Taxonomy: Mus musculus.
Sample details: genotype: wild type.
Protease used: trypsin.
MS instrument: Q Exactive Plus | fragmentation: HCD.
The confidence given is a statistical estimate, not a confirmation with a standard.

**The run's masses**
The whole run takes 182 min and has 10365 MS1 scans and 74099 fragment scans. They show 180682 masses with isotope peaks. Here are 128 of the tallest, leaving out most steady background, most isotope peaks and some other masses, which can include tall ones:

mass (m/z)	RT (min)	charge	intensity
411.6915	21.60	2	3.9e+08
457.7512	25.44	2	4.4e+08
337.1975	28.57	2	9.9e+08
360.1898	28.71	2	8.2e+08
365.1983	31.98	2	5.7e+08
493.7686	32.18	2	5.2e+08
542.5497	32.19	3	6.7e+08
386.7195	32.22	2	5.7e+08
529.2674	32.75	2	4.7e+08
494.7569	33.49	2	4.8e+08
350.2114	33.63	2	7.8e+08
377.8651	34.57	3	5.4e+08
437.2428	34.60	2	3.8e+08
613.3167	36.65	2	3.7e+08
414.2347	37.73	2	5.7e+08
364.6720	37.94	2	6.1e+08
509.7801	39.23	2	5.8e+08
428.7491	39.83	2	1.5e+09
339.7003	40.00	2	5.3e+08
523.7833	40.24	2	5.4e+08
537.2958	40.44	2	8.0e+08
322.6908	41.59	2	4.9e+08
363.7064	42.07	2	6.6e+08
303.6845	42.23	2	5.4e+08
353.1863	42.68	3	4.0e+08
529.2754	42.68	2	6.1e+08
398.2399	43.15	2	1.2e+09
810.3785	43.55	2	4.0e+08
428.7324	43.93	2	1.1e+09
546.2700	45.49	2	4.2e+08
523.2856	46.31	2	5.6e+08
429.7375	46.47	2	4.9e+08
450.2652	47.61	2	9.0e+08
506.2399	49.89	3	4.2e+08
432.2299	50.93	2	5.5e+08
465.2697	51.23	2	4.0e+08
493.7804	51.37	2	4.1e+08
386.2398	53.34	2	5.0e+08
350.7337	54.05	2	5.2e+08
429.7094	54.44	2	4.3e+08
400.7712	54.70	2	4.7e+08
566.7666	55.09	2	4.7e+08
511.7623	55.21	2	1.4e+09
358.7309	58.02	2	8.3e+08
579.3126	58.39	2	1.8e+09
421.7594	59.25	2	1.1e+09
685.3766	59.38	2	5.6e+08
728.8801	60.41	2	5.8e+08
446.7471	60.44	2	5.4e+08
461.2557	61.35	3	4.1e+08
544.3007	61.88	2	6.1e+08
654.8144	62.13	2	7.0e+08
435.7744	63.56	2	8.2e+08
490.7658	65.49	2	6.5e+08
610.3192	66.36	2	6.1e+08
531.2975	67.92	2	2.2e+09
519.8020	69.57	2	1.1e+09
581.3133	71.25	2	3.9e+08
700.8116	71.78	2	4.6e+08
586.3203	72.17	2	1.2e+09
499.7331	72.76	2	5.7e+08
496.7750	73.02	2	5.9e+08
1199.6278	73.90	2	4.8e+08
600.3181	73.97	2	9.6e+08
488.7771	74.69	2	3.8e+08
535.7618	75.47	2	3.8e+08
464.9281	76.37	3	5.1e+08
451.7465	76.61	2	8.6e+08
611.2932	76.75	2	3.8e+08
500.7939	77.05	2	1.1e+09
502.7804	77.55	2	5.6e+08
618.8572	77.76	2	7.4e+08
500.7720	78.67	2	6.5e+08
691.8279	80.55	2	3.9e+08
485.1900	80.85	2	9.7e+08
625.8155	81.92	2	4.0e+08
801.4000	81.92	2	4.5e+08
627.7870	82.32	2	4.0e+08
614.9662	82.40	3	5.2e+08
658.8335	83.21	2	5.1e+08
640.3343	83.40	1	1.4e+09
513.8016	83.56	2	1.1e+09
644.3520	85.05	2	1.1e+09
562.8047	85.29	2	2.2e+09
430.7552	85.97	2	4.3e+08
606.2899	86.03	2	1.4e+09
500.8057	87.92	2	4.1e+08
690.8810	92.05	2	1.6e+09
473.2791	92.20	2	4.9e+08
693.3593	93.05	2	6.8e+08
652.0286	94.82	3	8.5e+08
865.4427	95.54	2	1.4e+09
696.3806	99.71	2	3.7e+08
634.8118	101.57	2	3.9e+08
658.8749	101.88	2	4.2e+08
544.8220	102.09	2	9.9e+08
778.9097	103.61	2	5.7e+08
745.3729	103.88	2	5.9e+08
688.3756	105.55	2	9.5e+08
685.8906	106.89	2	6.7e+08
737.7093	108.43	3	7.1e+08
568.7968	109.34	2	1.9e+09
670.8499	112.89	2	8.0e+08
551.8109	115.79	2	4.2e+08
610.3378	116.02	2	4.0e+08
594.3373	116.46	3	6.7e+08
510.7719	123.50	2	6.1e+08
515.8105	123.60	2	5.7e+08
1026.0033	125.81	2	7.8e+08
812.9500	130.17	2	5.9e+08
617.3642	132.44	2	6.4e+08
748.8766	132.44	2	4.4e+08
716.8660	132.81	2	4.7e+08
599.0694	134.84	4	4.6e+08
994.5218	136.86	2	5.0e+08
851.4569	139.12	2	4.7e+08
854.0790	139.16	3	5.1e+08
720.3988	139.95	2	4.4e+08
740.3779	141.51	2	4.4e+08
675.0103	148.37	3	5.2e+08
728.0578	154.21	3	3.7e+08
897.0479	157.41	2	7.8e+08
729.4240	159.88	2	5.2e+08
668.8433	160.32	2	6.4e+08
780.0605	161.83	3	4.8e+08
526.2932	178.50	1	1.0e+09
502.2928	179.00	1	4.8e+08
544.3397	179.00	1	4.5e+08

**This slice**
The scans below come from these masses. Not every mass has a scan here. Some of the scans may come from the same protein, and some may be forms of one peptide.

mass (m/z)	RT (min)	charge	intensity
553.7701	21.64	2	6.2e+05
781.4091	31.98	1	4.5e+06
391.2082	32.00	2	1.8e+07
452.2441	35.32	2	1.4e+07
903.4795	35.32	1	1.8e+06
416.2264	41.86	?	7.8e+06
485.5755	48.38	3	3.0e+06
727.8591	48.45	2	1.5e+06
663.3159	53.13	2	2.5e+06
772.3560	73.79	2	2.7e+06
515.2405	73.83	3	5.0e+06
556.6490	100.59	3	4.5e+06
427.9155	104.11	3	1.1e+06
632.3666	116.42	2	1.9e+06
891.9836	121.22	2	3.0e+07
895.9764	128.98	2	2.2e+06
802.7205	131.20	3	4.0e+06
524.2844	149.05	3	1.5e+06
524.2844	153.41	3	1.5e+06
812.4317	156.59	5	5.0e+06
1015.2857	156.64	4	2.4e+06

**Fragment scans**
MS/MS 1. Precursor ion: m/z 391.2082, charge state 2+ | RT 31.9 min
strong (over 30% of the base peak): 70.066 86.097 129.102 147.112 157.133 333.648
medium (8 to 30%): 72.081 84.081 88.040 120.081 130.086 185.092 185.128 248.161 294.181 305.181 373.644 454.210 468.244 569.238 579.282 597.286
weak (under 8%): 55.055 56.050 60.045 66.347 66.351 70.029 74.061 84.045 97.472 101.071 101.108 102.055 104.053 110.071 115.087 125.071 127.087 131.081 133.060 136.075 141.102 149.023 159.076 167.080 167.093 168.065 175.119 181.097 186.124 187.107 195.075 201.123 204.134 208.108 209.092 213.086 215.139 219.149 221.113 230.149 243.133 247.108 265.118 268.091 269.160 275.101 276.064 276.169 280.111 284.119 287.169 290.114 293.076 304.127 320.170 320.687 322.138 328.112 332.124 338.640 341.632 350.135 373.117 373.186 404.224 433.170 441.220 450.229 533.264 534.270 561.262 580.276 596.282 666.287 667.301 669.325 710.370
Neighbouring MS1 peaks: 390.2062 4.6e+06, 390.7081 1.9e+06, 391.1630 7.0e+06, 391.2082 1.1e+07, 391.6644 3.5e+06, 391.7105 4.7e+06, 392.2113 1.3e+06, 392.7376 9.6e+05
Putative peptide: ALEYGTK - 99%
Protein: Succinate--CoA ligase [ADP/GDP-forming] subunit alpha, mitochondrial (Suclg1, Q9WUM5)
Peaks accounted for:
- 74.061: imm(T)
- 84.045: imm(E-H2O)
- 84.081: imm(K-NH3)
- 86.097: imm(L/I)
- 101.108: imm(K)
- 102.055: imm(E)
- 129.102: y1-H2O
- 130.086: y1-NH3
- 131.081: internal GT-CO
- 136.075: imm(Y)
- 147.112: y1
- 157.133: a2
- 159.076: internal GT
- 185.128: b2
- 215.139: internal LE-CO
- 230.149: y2-H2O
- 243.133: internal LE
- 248.161: y2
- 287.169: y3-H2O
- 304.127: internal YGT-H2O
- 305.181: y3
- 322.138: internal YGT
- 332.124: internal EYG-H2O
- 350.135: internal EYG
- 450.229: y4-H2O
- 468.244: y4
- 579.282: y5-H2O
- 597.286: y5
- 710.370: y6

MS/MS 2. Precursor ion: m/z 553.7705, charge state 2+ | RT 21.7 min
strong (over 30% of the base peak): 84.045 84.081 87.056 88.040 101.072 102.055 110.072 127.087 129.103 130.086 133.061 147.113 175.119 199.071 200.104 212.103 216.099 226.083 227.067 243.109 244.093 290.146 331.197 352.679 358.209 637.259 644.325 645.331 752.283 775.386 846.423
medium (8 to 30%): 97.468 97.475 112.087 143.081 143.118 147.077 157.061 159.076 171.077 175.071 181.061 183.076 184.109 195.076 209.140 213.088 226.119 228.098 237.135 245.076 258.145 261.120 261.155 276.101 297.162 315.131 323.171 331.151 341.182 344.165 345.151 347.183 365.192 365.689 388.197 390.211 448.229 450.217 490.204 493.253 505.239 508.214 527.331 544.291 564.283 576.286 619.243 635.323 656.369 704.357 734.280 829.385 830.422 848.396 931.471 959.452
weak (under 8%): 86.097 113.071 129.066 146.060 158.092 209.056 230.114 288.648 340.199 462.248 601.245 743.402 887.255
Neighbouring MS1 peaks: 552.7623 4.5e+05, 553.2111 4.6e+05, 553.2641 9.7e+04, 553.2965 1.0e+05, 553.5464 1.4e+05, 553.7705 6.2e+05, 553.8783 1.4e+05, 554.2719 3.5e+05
Putative peptide: NPHVQQAAQN - 99%
Protein: Secretory carrier-associated membrane protein 5 (Scamp5, Q9JKD3)
Peaks accounted for:
- 84.045: imm(Q-NH3)
- 87.056: a1
- 101.072: imm(Q)
- 110.072: imm(H)
- 133.061: y1
- 184.109: a2
- 195.076: b2-NH3
- 212.103: b2
- 243.109: y2-H2O
- 244.093: y2-NH3
- 261.120: y2
- 288.648: b5²⁺
- 315.131: y3-NH3
- 331.151: b3-H2O
- 344.165: b6-NH3²⁺
- 352.679: b6²⁺
- 365.192: internal HVQ
- 388.197: b7²⁺
- 448.229: b4
- 462.248: internal PHVQ
- 493.253: internal HVQQ
- 576.286: b5
- 775.386: b7
- 846.423: b8

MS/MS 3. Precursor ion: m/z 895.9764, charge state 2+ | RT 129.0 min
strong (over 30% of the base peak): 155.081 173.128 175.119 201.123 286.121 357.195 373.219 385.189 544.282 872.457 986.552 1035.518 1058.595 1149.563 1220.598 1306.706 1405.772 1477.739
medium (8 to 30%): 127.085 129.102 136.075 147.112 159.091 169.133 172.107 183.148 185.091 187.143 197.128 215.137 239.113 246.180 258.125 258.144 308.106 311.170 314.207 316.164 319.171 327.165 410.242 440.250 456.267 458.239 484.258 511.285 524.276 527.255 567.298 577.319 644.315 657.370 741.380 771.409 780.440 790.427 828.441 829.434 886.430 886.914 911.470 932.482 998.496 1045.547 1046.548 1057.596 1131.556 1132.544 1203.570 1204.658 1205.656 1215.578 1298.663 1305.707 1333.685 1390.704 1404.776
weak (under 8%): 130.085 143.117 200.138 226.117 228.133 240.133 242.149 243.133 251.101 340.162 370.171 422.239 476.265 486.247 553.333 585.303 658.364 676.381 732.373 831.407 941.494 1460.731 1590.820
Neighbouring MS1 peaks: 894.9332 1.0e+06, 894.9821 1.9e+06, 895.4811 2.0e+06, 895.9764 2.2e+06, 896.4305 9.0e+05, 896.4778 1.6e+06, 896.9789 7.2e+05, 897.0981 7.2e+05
Putative peptide: SLLSGLANYTNLPQGSR - 99%
Protein: Solute carrier family 12 member 5 (Slc12a5, Q91V14)
Peaks accounted for:
- 136.075: imm(Y)
- 173.128: a2
- 175.119: y1
- 201.123: b2
- 240.133: internal LSG-H2O
- 242.149: internal GLA
- 258.144: internal LSG
- 314.207: b3
- 319.171: y3
- 370.171: internal PQGS
- 440.250: b5-H2O
- 527.255: y5-NH3
- 544.282: y5
- 553.333: b6-H2O
- 657.370: y6
- 771.409: y7
- 872.457: y8
- 1035.518: y9
- 1131.556: y10-H2O
- 1132.544: y10-NH3
- 1149.563: y10
- 1203.570: y11-NH3
- 1220.598: y11
- 1333.685: y12
- 1390.704: y13
- 1477.739: y14
- 1590.820: y15

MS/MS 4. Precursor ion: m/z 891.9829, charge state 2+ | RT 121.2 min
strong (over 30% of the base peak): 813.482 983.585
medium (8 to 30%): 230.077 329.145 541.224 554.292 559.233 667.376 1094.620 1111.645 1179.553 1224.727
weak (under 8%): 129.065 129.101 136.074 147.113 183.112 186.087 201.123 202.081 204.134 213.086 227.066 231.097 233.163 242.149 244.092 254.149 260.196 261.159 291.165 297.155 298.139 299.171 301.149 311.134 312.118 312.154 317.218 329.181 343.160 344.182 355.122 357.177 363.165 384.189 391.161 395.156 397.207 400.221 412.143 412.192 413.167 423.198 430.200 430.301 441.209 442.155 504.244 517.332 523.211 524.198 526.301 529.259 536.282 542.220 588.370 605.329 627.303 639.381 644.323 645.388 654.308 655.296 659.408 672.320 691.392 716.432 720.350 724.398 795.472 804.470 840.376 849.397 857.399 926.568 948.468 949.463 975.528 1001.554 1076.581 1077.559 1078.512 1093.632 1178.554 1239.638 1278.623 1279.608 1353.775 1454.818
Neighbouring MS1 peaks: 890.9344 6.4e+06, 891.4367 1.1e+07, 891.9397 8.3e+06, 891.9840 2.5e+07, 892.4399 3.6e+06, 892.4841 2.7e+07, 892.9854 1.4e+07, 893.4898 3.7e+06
Putative peptide: NN[Deamidated]VTEIQGIPGAASGLIK - 70%; alternatively N[Deamidated]NVTEIQGIPGAASGLIK - 30%
Protein: Solute carrier family 12 member 5 (Slc12a5, Q91V14)
Peaks accounted for under the best match:
- 129.065: internal GA
- 129.101: y1-H2O
- 147.113: y1
- 183.112: internal VT-H2O
- 186.087: internal QG
- 201.123: internal VT
- 202.081: a2
- 213.086: internal TE-H2O
- 230.077: b2
- 231.097: internal TE
- 242.149: internal IQ
- 260.196: y2
- 297.155: internal PGAA
- 299.171: internal IQG
- 301.149: a3
- 311.134: b3-H2O
- 312.118: b3-NH3
- 329.145: b3
- 329.181: internal ASGL
- 344.182: internal TEI
- 384.189: internal PGAAS
- 413.167: b4-NH3
- 430.301: y4
- 441.209: internal PGAASG
- 517.332: y5
- 541.224: b5-H2O
- 559.233: b5
- 588.370: y6
- 644.323: a6
- 654.308: b6-H2O
- 655.296: b6-NH3
- 659.408: y7
- 672.320: b6
- 716.432: y8
- 795.472: y9-H2O
- 813.482: y9
- 840.376: b8-NH3
- 857.399: b8
- 926.568: y10
- 983.585: y11
- 1093.632: y12-H2O
- 1094.620: y12-NH3
- 1111.645: y12
- 1224.727: y13
- 1353.775: y14
- 1454.818: y15

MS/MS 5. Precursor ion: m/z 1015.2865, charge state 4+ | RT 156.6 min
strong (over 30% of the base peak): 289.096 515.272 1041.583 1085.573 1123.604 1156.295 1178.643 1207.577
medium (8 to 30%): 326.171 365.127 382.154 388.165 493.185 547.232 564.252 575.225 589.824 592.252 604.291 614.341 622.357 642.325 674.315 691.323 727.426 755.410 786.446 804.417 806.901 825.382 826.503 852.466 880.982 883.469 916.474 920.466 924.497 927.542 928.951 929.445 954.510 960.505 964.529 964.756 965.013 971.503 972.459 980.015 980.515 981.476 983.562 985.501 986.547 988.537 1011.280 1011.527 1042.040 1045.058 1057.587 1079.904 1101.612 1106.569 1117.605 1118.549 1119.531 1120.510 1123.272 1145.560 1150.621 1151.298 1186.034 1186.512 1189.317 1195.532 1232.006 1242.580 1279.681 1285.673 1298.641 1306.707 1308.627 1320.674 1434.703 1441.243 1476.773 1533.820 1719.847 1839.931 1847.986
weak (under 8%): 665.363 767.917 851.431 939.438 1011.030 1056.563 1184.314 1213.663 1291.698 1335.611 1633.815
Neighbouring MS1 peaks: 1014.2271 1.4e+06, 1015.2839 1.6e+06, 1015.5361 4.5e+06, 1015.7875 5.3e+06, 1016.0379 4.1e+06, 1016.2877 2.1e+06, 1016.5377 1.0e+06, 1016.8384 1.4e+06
Putative peptide: GFC[Carbamidomethyl]QVVISSNLRDGVSHLIQSGGLGGLQHNTVLVGWPR - 99%
Protein: Solute carrier family 12 member 5 (Slc12a5, Q91V14)
Peaks accounted for:
- 289.096: internal C[Carbamidomethyl]Q
- 365.127: b3
- 388.165: internal C[Carbamidomethyl]QV
- 493.185: b4
- 515.272: y4
- 575.225: b5-NH3
- 589.824: y10²⁺
- 592.252: b5
- 614.341: y5
- 691.323: b6
- 727.426: y6
- 826.503: y7
- 851.431: b16-H2O²⁺
- 852.466: y16²⁺
- 880.982: y17²⁺
- 924.497: y18²⁺
- 927.542: y8
- 928.951: b17²⁺
- 929.445: b17²⁺ 13C
- 980.015: y19-NH3²⁺
- 980.515: y19-NH3²⁺ 13C
- 985.501: b18²⁺
- 988.537: y19²⁺
- 1011.030: p-NH3⁴⁺
- 1011.280: p-NH3⁴⁺ 13C
- 1011.527: p-NH3⁴⁺ 13C2
- 1041.583: y9
- 1042.040: b19²⁺
- 1045.058: y20²⁺
- 1056.563: y30³⁺
- 1085.573: y31³⁺
- 1101.612: y21²⁺
- 1123.272: y32³⁺
- 1123.604: y32³⁺ 13C
- 1156.295: y33³⁺
- 1178.643: y10
- 1189.317: y34³⁺
- 1213.663: y23²⁺
- 1232.006: y35³⁺
- 1291.698: y25²⁺
- 1306.707: y11
- 1533.820: y14
- 1719.847: b16
- 1847.986: y18

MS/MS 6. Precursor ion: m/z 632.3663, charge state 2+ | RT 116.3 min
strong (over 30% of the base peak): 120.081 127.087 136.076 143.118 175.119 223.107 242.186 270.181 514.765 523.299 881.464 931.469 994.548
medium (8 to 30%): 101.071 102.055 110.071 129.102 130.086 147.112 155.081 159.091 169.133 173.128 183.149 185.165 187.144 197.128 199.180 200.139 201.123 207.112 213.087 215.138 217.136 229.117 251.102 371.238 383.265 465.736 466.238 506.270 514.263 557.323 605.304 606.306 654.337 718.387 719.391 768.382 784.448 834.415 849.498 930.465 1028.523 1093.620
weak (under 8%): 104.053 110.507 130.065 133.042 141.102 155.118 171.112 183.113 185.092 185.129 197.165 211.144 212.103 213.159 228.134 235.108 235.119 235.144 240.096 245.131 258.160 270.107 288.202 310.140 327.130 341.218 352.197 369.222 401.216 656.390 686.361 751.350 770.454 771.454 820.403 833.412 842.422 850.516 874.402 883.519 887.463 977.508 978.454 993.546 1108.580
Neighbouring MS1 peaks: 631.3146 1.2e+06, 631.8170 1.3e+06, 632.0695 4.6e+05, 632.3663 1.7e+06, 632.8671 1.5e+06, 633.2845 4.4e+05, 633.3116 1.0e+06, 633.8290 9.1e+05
Putative peptide: [Carbamidomethyl]-LVLLNMPGPPR - 85%
Protein: Solute carrier family 12 member 5 (Slc12a5, Q91V14) (or a close relative)
Peaks accounted for:
- 104.053: imm(M)
- 143.118: a1
- 171.112: b1
- 175.119: y1
- 242.186: a2
- 270.181: b2
- 341.218: internal LLN
- 352.197: y3-NH3
- 369.222: y3
- 383.265: b3
- 506.270: y5-NH3
- 523.299: y5
- 654.337: y6
- 751.350: y7-NH3
- 768.382: y7
- 881.464: y8
- 994.548: y9
- 1093.620: y10

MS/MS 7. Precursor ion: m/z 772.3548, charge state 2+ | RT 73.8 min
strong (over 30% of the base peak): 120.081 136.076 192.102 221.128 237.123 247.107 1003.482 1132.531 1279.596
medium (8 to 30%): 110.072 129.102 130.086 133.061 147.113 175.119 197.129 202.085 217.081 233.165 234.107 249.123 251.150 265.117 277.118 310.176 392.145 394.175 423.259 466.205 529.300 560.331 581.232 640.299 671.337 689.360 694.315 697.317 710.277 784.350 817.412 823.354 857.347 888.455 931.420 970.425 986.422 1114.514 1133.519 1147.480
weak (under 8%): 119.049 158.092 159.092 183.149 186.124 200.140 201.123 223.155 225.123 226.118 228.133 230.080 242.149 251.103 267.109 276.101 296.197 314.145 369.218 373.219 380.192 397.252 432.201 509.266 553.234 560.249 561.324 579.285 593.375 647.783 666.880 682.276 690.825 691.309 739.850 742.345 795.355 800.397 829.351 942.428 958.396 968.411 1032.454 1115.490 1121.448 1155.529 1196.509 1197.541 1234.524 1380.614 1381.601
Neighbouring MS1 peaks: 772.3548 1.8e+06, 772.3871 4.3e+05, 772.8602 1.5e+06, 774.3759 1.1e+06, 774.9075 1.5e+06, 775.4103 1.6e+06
Putative peptide: YTFEDAQEHIYK - 99%
Protein: Regulator of G-protein signaling 7 (Rgs7, O54829) (or a close relative)
Peaks accounted for:
- 110.072: imm(H)
- 120.081: imm(F)
- 129.102: y1-H2O
- 130.086: y1-NH3
- 136.076: imm(Y)
- 147.113: y1
- 221.128: internal TF-CO
- 223.155: internal HI-CO
- 237.123: a2
- 247.107: b2-H2O
- 249.123: internal TF
- 251.150: internal HI
- 265.117: b2
- 267.109: internal EH
- 277.118: internal FE
- 310.176: y2
- 380.192: internal EHI
- 392.145: internal FED
- 394.175: b3-H2O
- 423.259: y3
- 466.205: internal AQEH
- 640.299: y10²⁺
- 689.360: y5
- 690.825: y11²⁺
- 800.397: y6-NH3
- 817.412: y6
- 888.455: y7
- 1003.482: y8
- 1114.514: y9-H2O
- 1115.490: y9-NH3
- 1121.448: b9
- 1132.531: y9
- 1234.524: b10
- 1279.596: y10

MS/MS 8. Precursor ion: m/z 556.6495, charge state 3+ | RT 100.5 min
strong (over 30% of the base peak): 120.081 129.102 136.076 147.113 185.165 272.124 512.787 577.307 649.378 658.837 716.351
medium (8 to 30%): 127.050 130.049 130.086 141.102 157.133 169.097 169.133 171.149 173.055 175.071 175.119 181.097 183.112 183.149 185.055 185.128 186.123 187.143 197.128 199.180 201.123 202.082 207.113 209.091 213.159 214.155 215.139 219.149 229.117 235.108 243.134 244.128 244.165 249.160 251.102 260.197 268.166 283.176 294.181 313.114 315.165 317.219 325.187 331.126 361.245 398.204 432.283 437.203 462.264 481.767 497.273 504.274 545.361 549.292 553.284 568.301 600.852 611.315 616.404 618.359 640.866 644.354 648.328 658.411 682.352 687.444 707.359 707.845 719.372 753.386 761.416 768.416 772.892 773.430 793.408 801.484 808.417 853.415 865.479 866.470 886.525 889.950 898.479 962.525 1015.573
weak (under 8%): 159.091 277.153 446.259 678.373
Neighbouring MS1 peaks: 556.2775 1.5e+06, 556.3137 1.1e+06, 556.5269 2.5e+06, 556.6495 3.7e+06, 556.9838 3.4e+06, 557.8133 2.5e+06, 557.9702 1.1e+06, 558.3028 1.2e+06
Putative peptide: unassigned

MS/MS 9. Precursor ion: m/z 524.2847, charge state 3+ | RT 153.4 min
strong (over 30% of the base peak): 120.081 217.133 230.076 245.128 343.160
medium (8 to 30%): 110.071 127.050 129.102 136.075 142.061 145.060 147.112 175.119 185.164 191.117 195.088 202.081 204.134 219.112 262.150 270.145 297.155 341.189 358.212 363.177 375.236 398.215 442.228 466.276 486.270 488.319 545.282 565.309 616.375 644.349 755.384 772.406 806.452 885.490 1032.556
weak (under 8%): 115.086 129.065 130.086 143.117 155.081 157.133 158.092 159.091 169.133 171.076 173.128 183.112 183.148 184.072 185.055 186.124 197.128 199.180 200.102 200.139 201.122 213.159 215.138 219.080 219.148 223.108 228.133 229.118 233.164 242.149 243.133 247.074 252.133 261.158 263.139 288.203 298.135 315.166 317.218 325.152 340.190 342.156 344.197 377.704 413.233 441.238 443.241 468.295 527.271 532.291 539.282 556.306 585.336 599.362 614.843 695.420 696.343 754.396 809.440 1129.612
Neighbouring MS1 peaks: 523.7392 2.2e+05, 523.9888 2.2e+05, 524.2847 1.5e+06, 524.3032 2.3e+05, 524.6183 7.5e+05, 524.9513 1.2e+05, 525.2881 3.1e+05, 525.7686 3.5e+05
Putative peptide: [Carbamidomethyl]-DGIVPFLQVFGHGK - 65%; alternatively D[Carbamidomethyl]GIVPFLQVFGHGK - 5%
Protein: Solute carrier family 12 member 5 (Slc12a5, Q91V14), if the peptide is right
Peaks accounted for under the best match:
- 110.071: imm(H)
- 120.081: imm(F)
- 129.102: y1-H2O
- 130.086: y1-NH3
- 145.060: a1
- 147.112: y1
- 169.133: internal VP-CO
- 185.164: internal IV-CO
- 186.124: y2-H2O
- 195.088: internal GH
- 197.128: internal VP
- 200.139: internal QV-CO
- 202.081: a2
- 204.134: y2
- 213.159: internal IV
- 217.133: internal PF-CO
- 228.133: internal QV
- 230.076: b2
- 233.164: internal FL-CO
- 242.149: internal LQ
- 245.128: internal PF
- 261.158: internal FL
- 315.166: a3
- 325.152: b3-H2O
- 341.189: y3
- 342.156: internal FGH
- 343.160: b3
- 344.197: internal VPF
- 358.212: internal PFL
- 398.215: y4
- 442.228: b4
- 486.270: internal PFLQ
- 539.282: b5
- 545.282: y5
- 565.309: y10²⁺
- 585.336: internal PFLQV
- 614.843: y11²⁺
- 644.349: y6
- 755.384: y7-NH3
- 772.406: y7
- 885.490: y8
- 1032.556: y9
- 1129.612: y10

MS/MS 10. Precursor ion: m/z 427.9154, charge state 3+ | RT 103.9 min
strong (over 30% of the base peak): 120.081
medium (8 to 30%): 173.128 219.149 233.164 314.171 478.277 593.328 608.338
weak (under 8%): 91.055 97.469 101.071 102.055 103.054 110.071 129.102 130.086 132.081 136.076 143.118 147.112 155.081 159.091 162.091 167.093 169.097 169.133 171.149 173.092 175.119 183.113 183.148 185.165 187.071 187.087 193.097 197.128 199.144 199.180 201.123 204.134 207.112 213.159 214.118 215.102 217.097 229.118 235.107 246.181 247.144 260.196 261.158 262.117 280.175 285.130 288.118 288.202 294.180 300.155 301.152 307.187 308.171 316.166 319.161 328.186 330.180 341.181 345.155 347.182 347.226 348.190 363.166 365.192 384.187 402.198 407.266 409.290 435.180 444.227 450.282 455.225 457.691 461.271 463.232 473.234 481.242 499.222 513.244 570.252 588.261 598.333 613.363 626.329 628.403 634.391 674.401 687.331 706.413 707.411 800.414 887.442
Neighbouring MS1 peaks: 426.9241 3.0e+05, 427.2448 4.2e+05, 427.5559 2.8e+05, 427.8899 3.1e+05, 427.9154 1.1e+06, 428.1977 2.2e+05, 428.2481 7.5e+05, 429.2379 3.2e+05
Putative peptide: [Carbamidomethyl]-HLGLPVFNTVK - 50%; alternatively H[Carbamidomethyl]LGLPVFNTVK - 20%
Protein: Succinate--CoA ligase [ADP/GDP-forming] subunit alpha, mitochondrial (Suclg1, Q9WUM5), if the peptide is right
Peaks accounted for under the best match:
- 110.071: imm(H)
- 120.081: imm(F)
- 129.102: y1-H2O
- 130.086: y1-NH3
- 147.112: y1
- 167.093: a1
- 246.181: y2
- 280.175: a2
- 308.171: b2
- 345.155: internal FNT-H2O
- 347.182: b3-H2O
- 347.226: y3
- 363.166: internal FNT
- 365.192: b3
- 450.282: a4
- 461.271: y4
- 478.277: b4
- 608.338: y5
- 674.401: b6
- 707.411: y6

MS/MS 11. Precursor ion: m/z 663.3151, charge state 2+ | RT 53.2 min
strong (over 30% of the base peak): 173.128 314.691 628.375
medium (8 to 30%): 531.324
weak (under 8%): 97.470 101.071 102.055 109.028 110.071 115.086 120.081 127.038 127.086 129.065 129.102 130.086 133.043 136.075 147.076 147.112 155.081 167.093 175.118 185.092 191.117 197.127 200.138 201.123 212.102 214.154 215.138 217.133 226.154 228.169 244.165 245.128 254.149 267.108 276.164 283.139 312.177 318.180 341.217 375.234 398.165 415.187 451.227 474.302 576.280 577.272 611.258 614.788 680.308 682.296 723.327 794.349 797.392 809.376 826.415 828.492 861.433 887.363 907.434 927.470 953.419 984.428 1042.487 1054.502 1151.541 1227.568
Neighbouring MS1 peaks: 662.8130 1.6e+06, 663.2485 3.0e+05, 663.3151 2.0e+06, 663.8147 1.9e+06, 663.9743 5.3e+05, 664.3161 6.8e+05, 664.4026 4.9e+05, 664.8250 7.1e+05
Putative peptide: SSPFINSTDTEK - 90%
Protein: Solute carrier family 12 member 5 (Slc12a5, Q91V14)
Peaks accounted for:
- 102.055: imm(E)
- 120.081: imm(F)
- 129.102: y1-H2O
- 130.086: y1-NH3
- 147.076: a2
- 147.112: y1
- 576.280: y10²⁺
- 680.308: y6
- 794.349: y7
- 907.434: y8
- 1054.502: y9

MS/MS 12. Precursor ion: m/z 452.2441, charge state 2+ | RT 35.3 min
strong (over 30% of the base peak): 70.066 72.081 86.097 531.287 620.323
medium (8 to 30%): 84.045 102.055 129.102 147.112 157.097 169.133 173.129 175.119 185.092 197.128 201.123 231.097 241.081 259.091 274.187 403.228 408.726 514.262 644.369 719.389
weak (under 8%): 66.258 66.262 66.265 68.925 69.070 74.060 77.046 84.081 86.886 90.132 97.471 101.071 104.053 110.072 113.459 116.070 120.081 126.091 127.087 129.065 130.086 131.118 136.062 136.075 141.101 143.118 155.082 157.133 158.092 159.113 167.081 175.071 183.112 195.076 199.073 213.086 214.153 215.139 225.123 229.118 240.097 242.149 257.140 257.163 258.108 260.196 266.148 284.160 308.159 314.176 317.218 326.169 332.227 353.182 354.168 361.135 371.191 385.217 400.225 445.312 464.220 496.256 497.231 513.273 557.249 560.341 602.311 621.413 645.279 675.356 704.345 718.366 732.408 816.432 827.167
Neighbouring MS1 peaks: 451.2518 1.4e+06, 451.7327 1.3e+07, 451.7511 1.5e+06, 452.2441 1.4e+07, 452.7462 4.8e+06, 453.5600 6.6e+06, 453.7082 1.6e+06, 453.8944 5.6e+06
Putative peptide: SPVSSEGIK - 99%
Protein: Solute carrier family 12 member 5 (Slc12a5, Q91V14)
Peaks accounted for:
- 70.066: imm(P)
- 72.081: imm(V)
- 84.045: imm(E-H2O)
- 84.081: imm(K-NH3)
- 86.097: imm(L/I)
- 102.055: imm(E)
- 129.102: y1-H2O
- 130.086: y1-NH3
- 147.112: y1
- 157.097: a2
- 167.081: b2-H2O
- 169.133: internal PV-CO
- 175.071: internal SS
- 185.092: b2
- 197.128: internal PV
- 260.196: y2
- 266.148: b3-H2O
- 284.160: b3
- 317.218: y3
- 353.182: b4-H2O
- 361.135: internal SSEG
- 371.191: b4
- 408.726: y8²⁺
- 602.311: y6-H2O
- 620.323: y6
- 719.389: y7

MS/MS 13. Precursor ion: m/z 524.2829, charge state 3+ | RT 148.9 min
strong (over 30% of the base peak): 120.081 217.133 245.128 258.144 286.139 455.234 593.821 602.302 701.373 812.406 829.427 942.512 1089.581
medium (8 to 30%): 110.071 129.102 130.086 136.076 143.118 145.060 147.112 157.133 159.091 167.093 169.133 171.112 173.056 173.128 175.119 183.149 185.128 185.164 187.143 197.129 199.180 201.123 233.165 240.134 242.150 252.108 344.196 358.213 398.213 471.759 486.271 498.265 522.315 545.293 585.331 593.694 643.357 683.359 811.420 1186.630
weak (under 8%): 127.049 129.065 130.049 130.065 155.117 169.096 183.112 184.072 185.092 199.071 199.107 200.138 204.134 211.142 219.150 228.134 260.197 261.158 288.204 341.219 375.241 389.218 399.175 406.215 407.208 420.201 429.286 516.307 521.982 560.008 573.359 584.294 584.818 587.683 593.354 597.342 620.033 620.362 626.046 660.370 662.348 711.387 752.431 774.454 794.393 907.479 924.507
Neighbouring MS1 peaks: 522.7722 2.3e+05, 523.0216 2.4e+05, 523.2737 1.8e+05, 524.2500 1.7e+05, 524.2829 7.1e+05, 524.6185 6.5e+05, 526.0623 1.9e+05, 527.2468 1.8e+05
Putative peptide: DGIVPFLQVFGH[Carbamidomethyl]GK - 75%
Protein: Solute carrier family 12 member 5 (Slc12a5, Q91V14), if the peptide is right
Peaks accounted for:
- 110.071: imm(H)
- 120.081: imm(F)
- 129.102: y1-H2O
- 130.086: y1-NH3
- 143.118: internal GI-CO
- 145.060: a2
- 147.112: y1
- 169.133: internal VP-CO
- 171.112: internal GI
- 173.056: b2
- 197.129: internal VP
- 200.138: internal QV-CO
- 204.134: y2
- 217.133: internal PF-CO
- 228.134: internal QV
- 233.165: internal FL-CO
- 242.150: internal LQ
- 245.128: internal PF
- 252.108: internal GH[Carbamidomethyl]
- 258.144: a3
- 261.158: internal FL
- 286.139: b3
- 341.219: internal LQV
- 344.196: internal VPF
- 358.213: internal PFL
- 389.218: internal FLQ
- 398.213: y3
- 399.175: internal FGH[Carbamidomethyl]
- 455.234: y4
- 471.759: y8²⁺
- 486.271: internal PFLQ
- 545.293: y9²⁺
- 593.821: y10²⁺
- 602.302: y5
- 643.357: y11²⁺
- 701.373: y6
- 812.406: y7-NH3
- 829.427: y7
- 942.512: y8
- 1089.581: y9
- 1186.630: y10

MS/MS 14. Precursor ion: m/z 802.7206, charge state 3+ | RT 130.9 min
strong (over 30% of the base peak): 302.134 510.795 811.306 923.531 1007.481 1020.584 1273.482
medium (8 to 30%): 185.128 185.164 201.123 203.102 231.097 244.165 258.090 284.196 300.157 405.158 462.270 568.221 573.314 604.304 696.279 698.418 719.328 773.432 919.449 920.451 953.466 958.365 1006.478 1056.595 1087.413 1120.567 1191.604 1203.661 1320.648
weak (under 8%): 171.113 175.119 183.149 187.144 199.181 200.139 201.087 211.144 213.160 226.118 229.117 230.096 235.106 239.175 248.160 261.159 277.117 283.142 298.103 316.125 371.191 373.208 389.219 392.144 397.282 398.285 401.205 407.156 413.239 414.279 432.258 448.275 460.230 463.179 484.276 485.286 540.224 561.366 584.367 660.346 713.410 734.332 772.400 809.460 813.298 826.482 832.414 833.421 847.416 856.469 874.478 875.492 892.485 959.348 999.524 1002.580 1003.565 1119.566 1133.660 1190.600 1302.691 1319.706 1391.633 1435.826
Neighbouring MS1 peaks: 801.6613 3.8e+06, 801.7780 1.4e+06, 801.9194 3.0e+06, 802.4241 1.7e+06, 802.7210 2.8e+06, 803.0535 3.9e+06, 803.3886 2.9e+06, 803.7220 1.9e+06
Putative peptide: PC[Carbamidomethyl]FYQDFEADIPPQHLSLTK - 99%
Protein: Secretory carrier-associated membrane protein 5 (Scamp5, Q9JKD3)
Peaks accounted for:
- 183.149: internal IP-CO
- 201.087: internal EA
- 201.123: internal LS
- 211.144: internal IP
- 226.118: internal PQ
- 229.117: internal DI
- 230.096: a2
- 248.160: y2
- 258.090: b2
- 277.117: internal FE
- 300.157: internal ADI
- 392.144: internal DFE
- 405.158: b3
- 407.156: internal YQD
- 448.275: y4
- 460.230: internal PPQH
- 462.270: y8²⁺
- 463.179: internal DFEA
- 510.795: y9²⁺
- 540.224: a4
- 568.221: b4
- 573.314: internal PPQHL
- 660.346: internal PPQHLS
- 696.279: b5
- 698.418: y6
- 811.306: b6
- 826.482: y7
- 847.416: y15-NH3²⁺
- 923.531: y8
- 1002.580: y9-H2O
- 1020.584: y9
- 1087.413: b8
- 1133.660: y10
- 1273.482: b10
- 1302.691: y12-NH3

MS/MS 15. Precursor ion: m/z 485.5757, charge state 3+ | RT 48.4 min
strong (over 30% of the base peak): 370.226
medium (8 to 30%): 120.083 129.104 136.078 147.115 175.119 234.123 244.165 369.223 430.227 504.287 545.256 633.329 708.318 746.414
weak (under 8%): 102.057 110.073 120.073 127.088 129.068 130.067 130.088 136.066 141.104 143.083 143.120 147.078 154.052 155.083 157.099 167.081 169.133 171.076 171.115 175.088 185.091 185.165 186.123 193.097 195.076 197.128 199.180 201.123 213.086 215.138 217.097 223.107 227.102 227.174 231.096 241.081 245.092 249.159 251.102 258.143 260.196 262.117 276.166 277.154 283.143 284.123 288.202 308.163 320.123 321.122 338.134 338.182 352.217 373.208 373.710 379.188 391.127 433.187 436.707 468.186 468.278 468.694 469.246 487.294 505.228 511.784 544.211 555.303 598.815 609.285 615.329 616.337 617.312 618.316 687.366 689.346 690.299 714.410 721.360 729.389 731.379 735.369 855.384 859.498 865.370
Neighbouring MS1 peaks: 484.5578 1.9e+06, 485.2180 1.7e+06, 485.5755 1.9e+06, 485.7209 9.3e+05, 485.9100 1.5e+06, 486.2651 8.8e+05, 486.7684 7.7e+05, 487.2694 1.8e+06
Putative peptide: EESSYLLESNRK - 99%
Protein: Protein RUFY3 (Rufy3, Q9D394)
Peaks accounted for:
- 102.057: a1
- 130.088: y1-NH3
- 136.078: imm(Y)
- 147.115: y1
- 231.096: a2
- 241.081: b2-H2O
- 308.163: y5-H2O²⁺
- 320.123: internal SSY-H2O
- 338.134: internal SSY
- 373.710: y6²⁺
- 504.287: y4
- 511.784: y8²⁺
- 555.303: y9²⁺
- 598.815: y10²⁺
- 633.329: y5
- 729.389: y6-NH3
- 746.414: y6
- 859.498: y7
Apparently also in the isolation window: NFYDGPEK (2+, m/z 485.22): b2 262.117, y3 373.208, y4 430.227, y5 545.256, y6 708.318, y7 855.384

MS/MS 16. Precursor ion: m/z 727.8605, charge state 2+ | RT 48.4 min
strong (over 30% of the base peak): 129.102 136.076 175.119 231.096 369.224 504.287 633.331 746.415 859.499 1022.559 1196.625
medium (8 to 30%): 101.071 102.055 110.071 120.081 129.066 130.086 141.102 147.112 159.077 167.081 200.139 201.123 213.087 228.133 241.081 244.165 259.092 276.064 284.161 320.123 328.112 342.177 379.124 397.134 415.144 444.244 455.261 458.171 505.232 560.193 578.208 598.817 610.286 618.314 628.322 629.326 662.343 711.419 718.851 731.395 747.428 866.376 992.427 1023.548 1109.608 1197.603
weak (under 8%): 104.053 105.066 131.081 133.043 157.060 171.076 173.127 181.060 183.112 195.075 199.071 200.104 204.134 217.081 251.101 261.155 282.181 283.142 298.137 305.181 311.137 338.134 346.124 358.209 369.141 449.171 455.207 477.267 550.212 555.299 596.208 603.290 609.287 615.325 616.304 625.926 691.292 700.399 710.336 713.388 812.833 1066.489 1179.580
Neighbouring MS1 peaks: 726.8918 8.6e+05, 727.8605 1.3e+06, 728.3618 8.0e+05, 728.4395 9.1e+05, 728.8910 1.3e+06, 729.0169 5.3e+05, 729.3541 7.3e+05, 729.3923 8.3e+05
Same neutral mass as scan 15, in a different charge state and at about the same time. The peaks in common include scan 15's y1, y4, y5, y6, y7, y9²⁺ and y10²⁺.
Putative peptide: EESSYLLESNRK - 99%
Protein: Protein RUFY3 (Rufy3, Q9D394)
Peaks accounted for:
- 102.055: a1
- 129.102: y1-H2O
- 130.086: y1-NH3
- 136.076: imm(Y)
- 147.112: y1
- 199.071: internal ES-H2O
- 217.081: internal ES
- 231.096: a2
- 241.081: b2-H2O
- 251.101: internal SY
- 259.092: b2
- 320.123: internal SSY-H2O
- 328.112: b3-H2O
- 338.134: internal SSY
- 346.124: b3
- 415.144: b4-H2O
- 477.267: internal SYLL
- 504.287: y4
- 555.299: y9²⁺
- 578.208: b5-H2O
- 598.817: y10²⁺
- 615.325: y5-H2O
- 616.304: y5-NH3
- 633.331: y5
- 691.292: b6-H2O
- 718.851: p-H2O²⁺
- 746.415: y6
- 859.499: y7
- 1022.559: y8
- 1196.625: y10

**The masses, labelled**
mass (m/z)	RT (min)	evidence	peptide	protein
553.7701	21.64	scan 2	NPHVQQAAQN	Scamp5
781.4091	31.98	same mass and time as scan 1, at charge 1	ALEYGTK	Suclg1
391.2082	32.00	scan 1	ALEYGTK	Suclg1
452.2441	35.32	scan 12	SPVSSEGIK	Slc12a5
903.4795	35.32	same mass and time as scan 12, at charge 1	SPVSSEGIK	Slc12a5
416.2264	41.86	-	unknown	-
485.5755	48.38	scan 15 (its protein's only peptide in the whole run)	EESSYLLESNRK	Rufy3 (rests on one peptide)
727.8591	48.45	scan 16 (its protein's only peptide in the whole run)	EESSYLLESNRK	Rufy3 (rests on one peptide)
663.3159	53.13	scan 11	SSPFINSTDTEK	Slc12a5
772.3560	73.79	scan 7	YTFEDAQEHIYK	Rgs7 (or a close relative)
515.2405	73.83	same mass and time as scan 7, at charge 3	YTFEDAQEHIYK	Rgs7 (or a close relative)
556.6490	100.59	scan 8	unknown	-
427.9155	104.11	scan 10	[Carbamidomethyl]-HLGLPVFNTVK (uncertain)	Suclg1, if the peptide is right
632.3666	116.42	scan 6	[Carbamidomethyl]-LVLLNMPGPPR	Slc12a5 (or a close relative)
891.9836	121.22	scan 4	NN[Deamidated]VTEIQGIPGAASGLIK (site uncertain)	Slc12a5
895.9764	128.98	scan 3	SLLSGLANYTNLPQGSR	Slc12a5
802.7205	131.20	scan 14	PC[Carbamidomethyl]FYQDFEADIPPQHLSLTK	Scamp5
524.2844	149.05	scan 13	DGIVPFLQVFGH[Carbamidomethyl]GK (uncertain)	Slc12a5, if the peptide is right
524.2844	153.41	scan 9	[Carbamidomethyl]-DGIVPFLQVFGHGK (uncertain)	Slc12a5, if the peptide is right
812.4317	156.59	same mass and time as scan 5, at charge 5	GFC[Carbamidomethyl]QVVISSNLRDGVSHLIQSGGLGGLQHNTVLVGWPR	Slc12a5
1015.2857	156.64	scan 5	GFC[Carbamidomethyl]QVVISSNLRDGVSHLIQSGGLGGLQHNTVLVGWPR	Slc12a5

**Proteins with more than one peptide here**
- Scans 2 and 14: 2 peptides of Secretory carrier-associated membrane protein 5 (Scamp5, Q9JKD3). These scans cover residues 19-38 and 197-206 of its 235 residues.
- Scans 3, 4, 5, 6, 11 and 12: 6 peptides of Solute carrier family 12 member 5 (Slc12a5, Q91V14). These scans cover residues 48-59, 83-99, 361-378, 763-800, 1044-1052 and 1091-1101 of its 1138 residues. 1 of the peptides could also come from a close relative. Scans 9 and 13 may belong here too.